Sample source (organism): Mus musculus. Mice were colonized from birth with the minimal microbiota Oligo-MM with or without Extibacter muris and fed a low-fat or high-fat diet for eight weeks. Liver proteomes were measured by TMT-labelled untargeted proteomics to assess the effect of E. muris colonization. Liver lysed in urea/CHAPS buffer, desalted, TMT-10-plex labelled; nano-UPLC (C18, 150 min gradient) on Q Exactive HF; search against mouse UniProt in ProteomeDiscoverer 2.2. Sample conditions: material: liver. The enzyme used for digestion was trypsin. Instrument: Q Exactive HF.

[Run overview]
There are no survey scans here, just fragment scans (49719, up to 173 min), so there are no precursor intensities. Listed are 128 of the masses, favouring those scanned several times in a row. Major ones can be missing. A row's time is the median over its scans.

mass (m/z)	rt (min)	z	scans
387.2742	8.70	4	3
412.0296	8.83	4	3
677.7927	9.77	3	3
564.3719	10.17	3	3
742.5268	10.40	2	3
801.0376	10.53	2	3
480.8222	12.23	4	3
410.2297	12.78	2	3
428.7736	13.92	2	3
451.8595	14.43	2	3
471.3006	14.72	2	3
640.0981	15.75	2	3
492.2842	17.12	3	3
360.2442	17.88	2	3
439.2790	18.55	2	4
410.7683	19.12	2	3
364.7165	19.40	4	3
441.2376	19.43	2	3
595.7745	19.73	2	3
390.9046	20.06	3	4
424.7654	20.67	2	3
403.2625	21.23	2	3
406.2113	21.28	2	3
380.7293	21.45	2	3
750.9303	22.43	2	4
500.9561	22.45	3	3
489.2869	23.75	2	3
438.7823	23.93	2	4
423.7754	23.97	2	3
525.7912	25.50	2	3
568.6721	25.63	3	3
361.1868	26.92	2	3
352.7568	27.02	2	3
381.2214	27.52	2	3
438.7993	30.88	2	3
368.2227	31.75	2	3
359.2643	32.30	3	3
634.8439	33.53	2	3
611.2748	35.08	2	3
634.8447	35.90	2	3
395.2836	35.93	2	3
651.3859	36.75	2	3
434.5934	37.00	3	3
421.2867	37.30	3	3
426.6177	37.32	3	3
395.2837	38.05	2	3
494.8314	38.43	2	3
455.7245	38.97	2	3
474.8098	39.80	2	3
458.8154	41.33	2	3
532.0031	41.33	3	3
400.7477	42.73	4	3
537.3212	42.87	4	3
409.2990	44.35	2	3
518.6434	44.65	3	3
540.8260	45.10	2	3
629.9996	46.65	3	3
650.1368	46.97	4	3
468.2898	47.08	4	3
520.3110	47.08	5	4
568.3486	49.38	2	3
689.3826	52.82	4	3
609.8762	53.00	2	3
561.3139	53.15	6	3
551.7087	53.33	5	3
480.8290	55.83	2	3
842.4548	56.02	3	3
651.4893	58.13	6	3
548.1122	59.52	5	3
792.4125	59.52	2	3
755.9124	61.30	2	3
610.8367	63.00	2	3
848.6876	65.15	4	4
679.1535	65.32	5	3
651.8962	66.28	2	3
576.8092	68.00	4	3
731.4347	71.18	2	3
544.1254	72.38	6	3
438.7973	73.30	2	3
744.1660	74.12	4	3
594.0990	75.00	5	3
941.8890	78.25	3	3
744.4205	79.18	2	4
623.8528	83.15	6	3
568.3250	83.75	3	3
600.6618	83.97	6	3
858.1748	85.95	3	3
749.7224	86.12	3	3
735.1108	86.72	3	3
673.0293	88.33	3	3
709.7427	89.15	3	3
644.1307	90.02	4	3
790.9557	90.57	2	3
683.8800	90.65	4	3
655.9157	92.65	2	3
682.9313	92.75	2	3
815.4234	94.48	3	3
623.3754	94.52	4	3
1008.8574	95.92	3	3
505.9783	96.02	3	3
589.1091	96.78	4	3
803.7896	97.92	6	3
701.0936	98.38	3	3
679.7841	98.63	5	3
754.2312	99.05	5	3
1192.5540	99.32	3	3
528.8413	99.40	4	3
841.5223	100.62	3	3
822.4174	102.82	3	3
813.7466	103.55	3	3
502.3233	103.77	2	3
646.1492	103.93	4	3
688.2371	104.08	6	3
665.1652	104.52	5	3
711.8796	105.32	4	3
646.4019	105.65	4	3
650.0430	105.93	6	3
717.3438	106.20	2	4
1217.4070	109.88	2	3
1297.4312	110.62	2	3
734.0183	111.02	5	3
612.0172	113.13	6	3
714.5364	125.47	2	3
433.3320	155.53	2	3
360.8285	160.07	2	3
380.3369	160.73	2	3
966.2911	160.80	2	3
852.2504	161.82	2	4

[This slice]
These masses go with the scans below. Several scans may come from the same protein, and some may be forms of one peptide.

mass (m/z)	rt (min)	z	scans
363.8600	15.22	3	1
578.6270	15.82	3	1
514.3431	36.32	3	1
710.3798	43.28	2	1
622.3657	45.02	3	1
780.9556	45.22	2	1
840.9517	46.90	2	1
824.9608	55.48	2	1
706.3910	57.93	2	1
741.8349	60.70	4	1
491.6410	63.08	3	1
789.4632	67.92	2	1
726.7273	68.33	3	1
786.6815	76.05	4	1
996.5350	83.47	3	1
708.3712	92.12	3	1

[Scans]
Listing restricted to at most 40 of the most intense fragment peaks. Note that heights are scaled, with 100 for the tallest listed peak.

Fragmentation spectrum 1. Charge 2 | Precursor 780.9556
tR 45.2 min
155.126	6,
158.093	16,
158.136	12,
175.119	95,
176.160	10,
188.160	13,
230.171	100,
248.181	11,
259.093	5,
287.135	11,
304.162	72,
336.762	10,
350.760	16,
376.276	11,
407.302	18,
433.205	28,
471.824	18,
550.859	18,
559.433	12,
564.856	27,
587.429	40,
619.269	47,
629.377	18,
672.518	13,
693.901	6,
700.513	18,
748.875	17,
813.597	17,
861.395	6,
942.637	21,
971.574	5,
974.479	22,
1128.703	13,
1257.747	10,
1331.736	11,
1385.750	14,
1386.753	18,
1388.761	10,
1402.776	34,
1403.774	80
Assignment: [TMT6plex]-K[TMT6plex]LLEGEEER (prob. 99%)
Interpreted peaks: y1 +R at 175.12, y2 +E at 304.16, y3 +E at 433.21, y5 +GE at 619.27, y7 +LE at 861.40, y8 +L at 974.48, b1 +[TMT6plex]-K[TMT6plex] at 587.43, b2 +L at 700.51, b3 +L at 813.60, b4 +E at 942.64, b4(2+) at 471.82, b6 +GE at 1128.70, b6(2+) at 564.86, b7 +E at 1257.75, b7(2+) at 629.38, b8(2+) +E at 693.90, y1-17 at 158.09, y2-17 at 287.14, a1 at 559.43, a2 at 672.52, internal EE at 259.09, cleaved tag at 230.17

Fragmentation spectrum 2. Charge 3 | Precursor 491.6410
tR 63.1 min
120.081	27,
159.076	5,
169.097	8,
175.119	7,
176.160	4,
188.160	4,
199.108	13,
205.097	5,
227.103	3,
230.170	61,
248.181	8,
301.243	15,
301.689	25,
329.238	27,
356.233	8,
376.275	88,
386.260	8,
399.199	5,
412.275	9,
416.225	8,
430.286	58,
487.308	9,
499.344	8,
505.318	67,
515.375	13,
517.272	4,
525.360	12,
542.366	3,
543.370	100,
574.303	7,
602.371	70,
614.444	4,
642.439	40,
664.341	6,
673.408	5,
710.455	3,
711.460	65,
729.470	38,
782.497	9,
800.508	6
Assignment: [TMT6plex]-VTLVSAAPEK[TMT6plex] (prob. 99%)
Interpreted peaks: y1 +K[TMT6plex] at 376.28, y2 +E at 505.32, y3 +P at 602.37, y3(2+) at 301.69, y4 +A at 673.41, b1 +[TMT6plex]-V at 329.24, b2 +T at 430.29, b3 +L at 543.37, b4 +V at 642.44, b5 +S at 729.47, b6 +A at 800.51, y2-18 at 487.31, b2-18 at 412.28, b3-18 at 525.36, b5-18 at 711.46, b6-18 at 782.50, a1 at 301.24, a3 at 515.38, a4 at 614.44, internal SA at 159.08, internal AP at 169.10, internal PE-28 at 199.11, internal PE at 227.10, cleaved tag at 230.17

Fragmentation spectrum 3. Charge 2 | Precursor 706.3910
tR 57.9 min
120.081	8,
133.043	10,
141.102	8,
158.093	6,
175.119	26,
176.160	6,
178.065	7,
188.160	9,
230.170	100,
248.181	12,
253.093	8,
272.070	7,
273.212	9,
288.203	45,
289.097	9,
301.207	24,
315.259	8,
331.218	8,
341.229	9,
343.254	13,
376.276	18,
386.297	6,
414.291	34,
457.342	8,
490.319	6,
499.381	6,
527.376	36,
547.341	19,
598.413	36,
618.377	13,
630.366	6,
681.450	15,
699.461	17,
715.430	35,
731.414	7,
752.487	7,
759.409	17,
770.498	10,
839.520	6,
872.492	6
Assignment: [TMT6plex]-TLEGELHDLR (prob. 99%)
Interpreted peaks: y1 +R at 175.12, y2 +L at 288.20, b1 +[TMT6plex]-T at 331.22, b4 +LEG at 630.37, b5 +E at 759.41, b6 +L at 872.49, y1-17 at 158.09, a5 at 731.41, cleaved tag at 230.17

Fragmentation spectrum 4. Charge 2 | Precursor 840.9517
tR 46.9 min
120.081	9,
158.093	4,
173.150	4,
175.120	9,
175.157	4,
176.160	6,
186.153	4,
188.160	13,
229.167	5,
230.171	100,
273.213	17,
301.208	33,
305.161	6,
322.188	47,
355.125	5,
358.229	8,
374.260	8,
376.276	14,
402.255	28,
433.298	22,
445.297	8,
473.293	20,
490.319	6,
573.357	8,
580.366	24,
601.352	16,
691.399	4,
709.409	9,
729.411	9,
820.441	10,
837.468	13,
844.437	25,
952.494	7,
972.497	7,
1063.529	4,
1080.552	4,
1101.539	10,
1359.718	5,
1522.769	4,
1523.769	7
Assignment: [TMT6plex]-ATAQQDQEFGK[TMT6plex] (prob. 99%)
Interpreted peaks: y1 +K[TMT6plex] at 376.28, y2 +G at 433.30, y3 +F at 580.37, y4 +E at 709.41, y5 +Q at 837.47, y6 +D at 952.49, y7 +Q at 1080.55, b1 +[TMT6plex]-A at 301.21, b2 +T at 402.26, b3 +A at 473.29, b4 +Q at 601.35, b5 +Q at 729.41, b6 +D at 844.44, b7 +Q at 972.50, b8 +E at 1101.54, y4-18 at 691.40, y5-17 at 820.44, y7-17 at 1063.53, a1 at 273.21, a2 at 374.26, a3 at 445.30, a4 at 573.36, imm(F) at 120.08, cleaved tag at 230.17

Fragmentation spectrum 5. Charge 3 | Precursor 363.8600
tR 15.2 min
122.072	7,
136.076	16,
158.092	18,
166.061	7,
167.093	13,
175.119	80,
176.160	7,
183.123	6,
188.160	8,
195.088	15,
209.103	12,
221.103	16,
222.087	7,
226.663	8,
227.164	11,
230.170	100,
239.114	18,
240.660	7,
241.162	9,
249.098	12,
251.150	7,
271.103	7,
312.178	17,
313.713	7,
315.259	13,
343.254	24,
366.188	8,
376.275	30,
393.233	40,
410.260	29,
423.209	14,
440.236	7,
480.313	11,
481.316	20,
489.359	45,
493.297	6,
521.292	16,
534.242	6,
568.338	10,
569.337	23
Assignment: no peptide assigned

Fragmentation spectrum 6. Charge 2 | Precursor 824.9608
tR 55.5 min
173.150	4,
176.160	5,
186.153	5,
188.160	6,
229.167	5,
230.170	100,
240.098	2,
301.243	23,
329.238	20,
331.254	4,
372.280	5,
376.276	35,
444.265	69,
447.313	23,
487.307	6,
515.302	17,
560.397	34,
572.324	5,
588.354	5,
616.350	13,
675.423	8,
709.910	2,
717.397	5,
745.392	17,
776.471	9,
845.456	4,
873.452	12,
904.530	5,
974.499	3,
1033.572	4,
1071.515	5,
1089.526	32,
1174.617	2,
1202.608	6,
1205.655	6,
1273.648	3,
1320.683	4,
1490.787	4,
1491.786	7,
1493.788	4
Assignment: [TMT6plex]-VDATEQTDLAK[TMT6plex] (prob. 99%)
Interpreted peaks: y1 +K[TMT6plex] at 376.28, y2 +A at 447.31, y3 +L at 560.40, y4 +D at 675.42, y5 +T at 776.47, y6 +Q at 904.53, y7 +E at 1033.57, y9 +AT at 1205.66, y10 +D at 1320.68, b1 +[TMT6plex]-V at 329.24, b2 +D at 444.27, b3 +A at 515.30, b4 +T at 616.35, b5 +E at 745.39, b6 +Q at 873.45, b7 +T at 974.50, b8 +D at 1089.53, b9 +L at 1202.61, b10 +A at 1273.65, b8-18 at 1071.52, a1 at 301.24, a3 at 487.31, a4 at 588.35, a5 at 717.40, a6 at 845.46, a9 at 1174.62, cleaved tag at 230.17

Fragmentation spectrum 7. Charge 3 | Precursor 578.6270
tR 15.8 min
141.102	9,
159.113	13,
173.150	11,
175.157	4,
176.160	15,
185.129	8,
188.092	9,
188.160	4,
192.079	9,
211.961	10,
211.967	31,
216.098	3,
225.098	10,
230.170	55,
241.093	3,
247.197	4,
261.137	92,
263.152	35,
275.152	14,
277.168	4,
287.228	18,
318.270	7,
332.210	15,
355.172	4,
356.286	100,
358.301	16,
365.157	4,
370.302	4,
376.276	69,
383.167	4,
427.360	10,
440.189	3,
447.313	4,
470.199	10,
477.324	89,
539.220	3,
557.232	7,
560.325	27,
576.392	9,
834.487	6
Assignment: ASSHSSQSQGGGSVTK[TMT6plex] (prob. 99%)
Interpreted peaks: y1 +K[TMT6plex] at 376.28, y2 +T at 477.32, y3 +V at 576.39, y7 at 834.49, b4 at 383.17, b5 +S at 470.20, b6 +S at 557.23, b4-18 at 365.16, b6-18 at 539.22, a4 at 355.17, internal HSSQ at 440.19, cleaved tag at 230.17

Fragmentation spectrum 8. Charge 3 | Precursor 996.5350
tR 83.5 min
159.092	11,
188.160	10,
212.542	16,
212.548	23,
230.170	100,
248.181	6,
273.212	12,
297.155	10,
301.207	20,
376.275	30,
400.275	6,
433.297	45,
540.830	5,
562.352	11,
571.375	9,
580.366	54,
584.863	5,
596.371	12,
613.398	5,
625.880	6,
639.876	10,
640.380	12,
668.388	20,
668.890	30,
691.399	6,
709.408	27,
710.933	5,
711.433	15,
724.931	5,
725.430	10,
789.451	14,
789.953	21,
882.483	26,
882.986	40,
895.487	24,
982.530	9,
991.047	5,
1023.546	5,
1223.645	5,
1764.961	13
Assignment: [TMT6plex]-AVGRPAQLGAQGLEADAQ[Deamidated]QWEFGK[TMT6plex] with an M+1 precursor (prob. 75%); else [TMT6plex]-AVGRPAQLGAQGLEADAQQWEFGK[TMT6plex] with an M+2 precursor (prob. 15%)
Interpreted peaks (best match): y1 +K[TMT6plex] at 376.28, y2 +G at 433.30, y3 +F at 580.37, y4 +E at 709.41, y5 +W at 895.49, y6 +Q at 1023.55, b1 +[TMT6plex]-A at 301.21, b2 +V at 400.28, b4 +GR at 613.40, b11(2+) at 639.88, b12(2+) +G at 668.39, b13(2+) +L at 724.93, b14(2+) +E at 789.45, b16(2+) +AD at 882.48, b18(2+) +AQ[Deamidated] at 982.53, y3-18 at 562.35, y4-18 at 691.40, b4-17 at 596.37, a1 at 273.21, internal PAQ at 297.16, imm(W) at 159.09, cleaved tag at 230.17, b11(2+) 13C at 640.38, b12(2+) 13C at 668.89, b13(2+) 13C at 725.43, b14(2+) 13C at 789.95, b16(2+) 13C at 882.99

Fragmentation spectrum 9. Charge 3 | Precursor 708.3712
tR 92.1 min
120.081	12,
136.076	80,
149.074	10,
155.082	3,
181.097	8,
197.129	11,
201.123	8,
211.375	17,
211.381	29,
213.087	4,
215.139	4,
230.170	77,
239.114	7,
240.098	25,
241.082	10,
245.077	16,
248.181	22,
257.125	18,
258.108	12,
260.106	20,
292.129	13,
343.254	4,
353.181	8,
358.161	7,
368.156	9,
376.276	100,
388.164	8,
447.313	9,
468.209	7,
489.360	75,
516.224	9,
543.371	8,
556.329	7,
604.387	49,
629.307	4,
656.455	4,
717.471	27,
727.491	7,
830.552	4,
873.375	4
Assignment: MQQQLDEYQELLDIK[TMT6plex] (prob. 99%)
Interpreted peaks: y1 +K[TMT6plex] at 376.28, y2 +I at 489.36, y3 +D at 604.39, y4 +L at 717.47, y5 +L at 830.55, b2 +MQ at 260.11, b3 +Q at 388.16, b4 +Q at 516.22, b5 +L at 629.31, b7 +DE at 873.38, internal QE-18 at 240.10, internal DE at 245.08, internal QQ at 257.13, internal QE at 258.11, internal YQ at 292.13, internal LDE at 358.16, imm(Y) at 136.08, cleaved tag at 230.17

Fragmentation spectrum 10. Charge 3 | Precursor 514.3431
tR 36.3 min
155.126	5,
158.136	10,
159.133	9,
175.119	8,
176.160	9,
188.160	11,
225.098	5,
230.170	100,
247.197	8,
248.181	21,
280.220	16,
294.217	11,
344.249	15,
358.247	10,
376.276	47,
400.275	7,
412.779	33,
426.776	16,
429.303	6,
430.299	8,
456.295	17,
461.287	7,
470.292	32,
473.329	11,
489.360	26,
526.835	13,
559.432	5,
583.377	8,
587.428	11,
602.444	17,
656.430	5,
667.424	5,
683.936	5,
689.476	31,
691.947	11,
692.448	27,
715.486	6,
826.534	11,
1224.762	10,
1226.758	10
Assignment: [TMT6plex]-K[TMT6plex]QHSLLK[TMT6plex] (prob. 99%)
Interpreted peaks: y1 +K[TMT6plex] at 376.28, y2 +L at 489.36, y3 +L at 602.44, y4 +S at 689.48, y5 +H at 826.53, b1 +[TMT6plex]-K[TMT6plex] at 587.43, b1(2+) at 294.22, b2 +Q at 715.49, b2(2+) at 358.25, b3(2+) +H at 426.78, b4(2+) +S at 470.29, b5(2+) +L at 526.84, b6(2+) +L at 583.38, b4-18(2+) at 461.29, a1 at 559.43, internal HS at 225.10, cleaved tag at 230.17

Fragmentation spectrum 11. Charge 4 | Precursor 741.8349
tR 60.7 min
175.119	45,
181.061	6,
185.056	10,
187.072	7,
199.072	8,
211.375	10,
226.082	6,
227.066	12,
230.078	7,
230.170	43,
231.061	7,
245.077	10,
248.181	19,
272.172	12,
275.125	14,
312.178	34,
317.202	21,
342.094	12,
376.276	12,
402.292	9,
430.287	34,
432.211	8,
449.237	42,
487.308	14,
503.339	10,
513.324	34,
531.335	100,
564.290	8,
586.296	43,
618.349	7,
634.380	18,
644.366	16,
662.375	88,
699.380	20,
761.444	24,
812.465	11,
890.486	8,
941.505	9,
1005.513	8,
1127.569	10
Assignment: [TMT6plex]-SLTMVEDNEDDDEDGEELLHHHR (prob. 99%)
Interpreted peaks: y1 +R at 175.12, y2 +H at 312.18, y3 +H at 449.24, y4 +H at 586.30, y5 +L at 699.38, y6 +L at 812.47, y7 +E at 941.51, y9 +GE at 1127.57, y9(2+) at 564.29, b1 +[TMT6plex]-S at 317.20, b2 +L at 430.29, b3 +T at 531.34, b4 +M at 662.38, b5 +V at 761.44, b6 +E at 890.49, b7 +D at 1005.51, y3-17 at 432.21, b3-18 at 513.32, b4-18 at 644.37, a2 at 402.29, a3 at 503.34, a4 at 634.38, internal GE at 187.07, internal ED-18 at 227.07, internal DN at 230.08, internal DD at 231.06, internal ED at 245.08, internal HH at 275.13, cleaved tag at 230.17

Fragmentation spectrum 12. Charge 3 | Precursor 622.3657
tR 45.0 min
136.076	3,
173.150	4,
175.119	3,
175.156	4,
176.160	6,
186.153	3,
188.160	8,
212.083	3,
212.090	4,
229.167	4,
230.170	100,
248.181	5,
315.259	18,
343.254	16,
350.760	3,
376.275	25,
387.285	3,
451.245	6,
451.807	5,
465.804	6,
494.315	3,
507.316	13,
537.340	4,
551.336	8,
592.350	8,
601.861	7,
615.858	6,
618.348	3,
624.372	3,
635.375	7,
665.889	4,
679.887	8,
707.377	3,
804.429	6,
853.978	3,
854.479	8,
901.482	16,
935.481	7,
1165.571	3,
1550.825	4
Assignment: [TMT6plex]-LK[TMT6plex]TEGNEQMK[TMT6plex] (prob. 99%)
Interpreted peaks: y1 +K[TMT6plex] at 376.28, y2 +M at 507.32, y3 +Q at 635.38, y6 +GNE at 935.48, y8 +TE at 1165.57, b1 +[TMT6plex]-L at 343.25, b2(2+) +K[TMT6plex] at 350.76, b4(2+) +TE at 465.80, b5(2+) +G at 494.32, b6(2+) +N at 551.34, b7(2+) +E at 615.86, b8(2+) +Q at 679.89, y3-17 at 618.35, a1 at 315.26, cleaved tag at 230.17

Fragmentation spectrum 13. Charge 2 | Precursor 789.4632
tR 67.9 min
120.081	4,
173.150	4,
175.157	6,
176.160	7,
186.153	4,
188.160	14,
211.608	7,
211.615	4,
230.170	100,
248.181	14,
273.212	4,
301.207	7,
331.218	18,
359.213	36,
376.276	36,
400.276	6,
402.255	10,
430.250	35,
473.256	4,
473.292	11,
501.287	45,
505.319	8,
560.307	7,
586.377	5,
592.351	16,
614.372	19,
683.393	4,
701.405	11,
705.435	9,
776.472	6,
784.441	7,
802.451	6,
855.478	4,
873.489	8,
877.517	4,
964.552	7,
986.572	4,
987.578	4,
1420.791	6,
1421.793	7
Assignment: [TMT6plex]-EAALSTALSEK[TMT6plex] (prob. 99%)
Interpreted peaks: y1 +K[TMT6plex] at 376.28, y2 +E at 505.32, y3 +S at 592.35, y4 +L at 705.44, y5 +A at 776.47, y6 +T at 877.52, y7 +S at 964.55, b1 +[TMT6plex]-E at 359.21, b2 +A at 430.25, b3 +A at 501.29, b4 +L at 614.37, b5 +S at 701.41, b6 +T at 802.45, b7 +A at 873.49, b8 +L at 986.57, b5-18 at 683.39, b6-18 at 784.44, b7-18 at 855.48, a1 at 331.22, a2 at 402.26, a3 at 473.29, a4 at 586.38, cleaved tag at 230.17, b8 13C at 987.58

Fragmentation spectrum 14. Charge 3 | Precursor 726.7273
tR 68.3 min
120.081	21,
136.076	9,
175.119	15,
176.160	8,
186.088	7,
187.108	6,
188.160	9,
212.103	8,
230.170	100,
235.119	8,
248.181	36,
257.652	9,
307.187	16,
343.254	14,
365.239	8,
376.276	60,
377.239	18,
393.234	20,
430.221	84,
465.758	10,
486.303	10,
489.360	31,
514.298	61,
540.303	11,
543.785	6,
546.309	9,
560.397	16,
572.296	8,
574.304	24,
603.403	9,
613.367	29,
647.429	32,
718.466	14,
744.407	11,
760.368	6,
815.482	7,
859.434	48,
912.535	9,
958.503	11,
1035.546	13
Assignment: [TMT6plex]-FHVMDVQGSTEASAIK[TMT6plex] (prob. 99%)
Interpreted peaks: y1 +K[TMT6plex] at 376.28, y2 +I at 489.36, y3 +A at 560.40, y4 +S at 647.43, y5 +A at 718.47, b1 +[TMT6plex]-F at 377.24, b2 +H at 514.30, b2(2+) at 257.65, b3 +V at 613.37, b3(2+) at 307.19, b4 +M at 744.41, b5 +D at 859.43, b5(2+) at 430.22, b6 +V at 958.50, b7(2+) +Q at 543.79, b8(2+) +G at 572.30, a2 at 486.30, internal QG at 186.09, imm(F) at 120.08, cleaved tag at 230.17

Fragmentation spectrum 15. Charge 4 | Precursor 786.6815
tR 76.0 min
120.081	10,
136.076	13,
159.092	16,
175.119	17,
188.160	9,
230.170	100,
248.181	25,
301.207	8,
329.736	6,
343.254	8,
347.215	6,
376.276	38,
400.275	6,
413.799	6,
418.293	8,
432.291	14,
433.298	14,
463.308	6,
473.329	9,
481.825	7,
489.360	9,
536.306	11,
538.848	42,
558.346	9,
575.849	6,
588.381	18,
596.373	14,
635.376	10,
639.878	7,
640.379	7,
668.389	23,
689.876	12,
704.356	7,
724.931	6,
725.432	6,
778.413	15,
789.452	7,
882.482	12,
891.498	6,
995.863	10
Assignment: [TMT6plex]-AVGRPAQLGAQGLEADAQQWEFGK[TMT6plex]R with an M+2 precursor (prob. 90%)
Interpreted peaks: y1 +R at 175.12, y9(2+) at 689.88, b1 +[TMT6plex]-A at 301.21, b2 +V at 400.28, b10(2+) at 575.85, b11(2+) +Q at 639.88, b12(2+) +G at 668.39, b13(2+) +L at 724.93, b14(2+) +E at 789.45, b16(2+) +AD at 882.48, b4-17 at 596.37, b5-17(2+) at 347.22, imm(F) at 120.08, imm(W) at 159.09, cleaved tag at 230.17, b11(2+) 13C at 640.38, b13(2+) 13C at 725.43

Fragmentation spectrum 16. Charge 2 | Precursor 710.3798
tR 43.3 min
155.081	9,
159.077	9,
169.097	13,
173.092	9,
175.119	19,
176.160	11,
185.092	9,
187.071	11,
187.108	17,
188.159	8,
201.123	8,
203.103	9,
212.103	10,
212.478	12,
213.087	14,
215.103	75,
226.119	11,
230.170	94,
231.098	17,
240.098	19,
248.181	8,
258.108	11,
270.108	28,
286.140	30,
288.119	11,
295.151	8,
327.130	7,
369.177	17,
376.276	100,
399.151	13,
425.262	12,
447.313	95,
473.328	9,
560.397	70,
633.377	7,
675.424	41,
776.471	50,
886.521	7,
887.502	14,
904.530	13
Against scan 6, the neutral mass is about 229.16 Da lighter. Shared peaks include scan 6's y1, y2, y3, y4, y5 and y6. Shifted by that mass: that scan's b2 to 215.10, b3 to 286.14.
Assignment: VDATEQTDLAK[TMT6plex] (prob. 99%)
Interpreted peaks: y1 +K[TMT6plex] at 376.28, y2 +A at 447.31, y3 +L at 560.40, y4 +D at 675.42, y5 +T at 776.47, y6 +Q at 904.53, b2 +VD at 215.10, b3 +A at 286.14, y6-18 at 886.52, y6-17 at 887.50, b4-18 at 369.18, a2 at 187.11, internal AT-18 at 155.08, internal DA-28 at 159.08, internal AT at 173.09, internal DA at 187.07, internal TE-28 at 203.10, internal TE-18 at 213.09, internal TE at 231.10, internal EQ-18 at 240.10, internal EQ at 258.11, internal DAT-18 at 270.11, internal DAT at 288.12, cleaved tag at 230.17

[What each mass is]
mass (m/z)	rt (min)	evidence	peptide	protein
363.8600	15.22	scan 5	unknown	-
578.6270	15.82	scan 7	ASSHSSQSQGGGSVTK[TMT6plex]	Lmna
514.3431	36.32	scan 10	[TMT6plex]-K[TMT6plex]QHSLLK[TMT6plex]	Rps15
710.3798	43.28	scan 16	VDATEQTDLAK[TMT6plex]	Pdia4
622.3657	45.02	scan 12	[TMT6plex]-LK[TMT6plex]TEGNEQMK[TMT6plex]	Sgta
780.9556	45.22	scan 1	[TMT6plex]-K[TMT6plex]LLEGEEER	Lmna (or a close relative)
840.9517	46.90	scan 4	[TMT6plex]-ATAQQDQEFGK[TMT6plex]	Tnks1bp1 (or a close relative)
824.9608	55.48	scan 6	[TMT6plex]-VDATEQTDLAK[TMT6plex]	Pdia4
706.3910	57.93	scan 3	[TMT6plex]-TLEGELHDLR	Lmna
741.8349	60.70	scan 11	[TMT6plex]-SLTMVEDNEDDDEDGEELLHHHR	Lmna
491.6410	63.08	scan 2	[TMT6plex]-VTLVSAAPEK[TMT6plex]	Acot13
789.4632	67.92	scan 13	[TMT6plex]-EAALSTALSEK[TMT6plex]	Lmna
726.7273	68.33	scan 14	[TMT6plex]-FHVMDVQGSTEASAIK[TMT6plex]	Pdia4
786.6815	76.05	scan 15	[TMT6plex]-AVGRPAQLGAQGLEADAQQWEFGK[TMT6plex]R with an M+2 precursor	Tnks1bp1
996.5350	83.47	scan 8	[TMT6plex]-AVGRPAQLGAQGLEADAQ[Deamidated]QWEFGK[TMT6plex] with an M+1 precursor (uncertain)	Tnks1bp1
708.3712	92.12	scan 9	MQQQLDEYQELLDIK[TMT6plex]	Lmna

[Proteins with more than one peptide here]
- Scans 1, 3, 7, 9, 11 and 13: 6 peptides of Prelamin-A/C (Lmna, P48678). These scans cover residues 145-155, 157-166, 352-366, 378-386, 402-417 and 546-568 of its 665 residues. 1 of the peptides could also come from a close relative.
- Scans 4, 8 and 15: 3 peptides of 182 kDa tankyrase-1-binding protein (Tnks1bp1, P58871). These scans cover residues 819-843 and 936-946 of its 1720 residues. 1 of the peptides could also come from a close relative.
- Scans 6, 14 and 16: 2 peptides of Protein disulfide-isomerase A4 (Pdia4, P08003). These scans cover residues 228-238 and 364-379 of its 638 residues.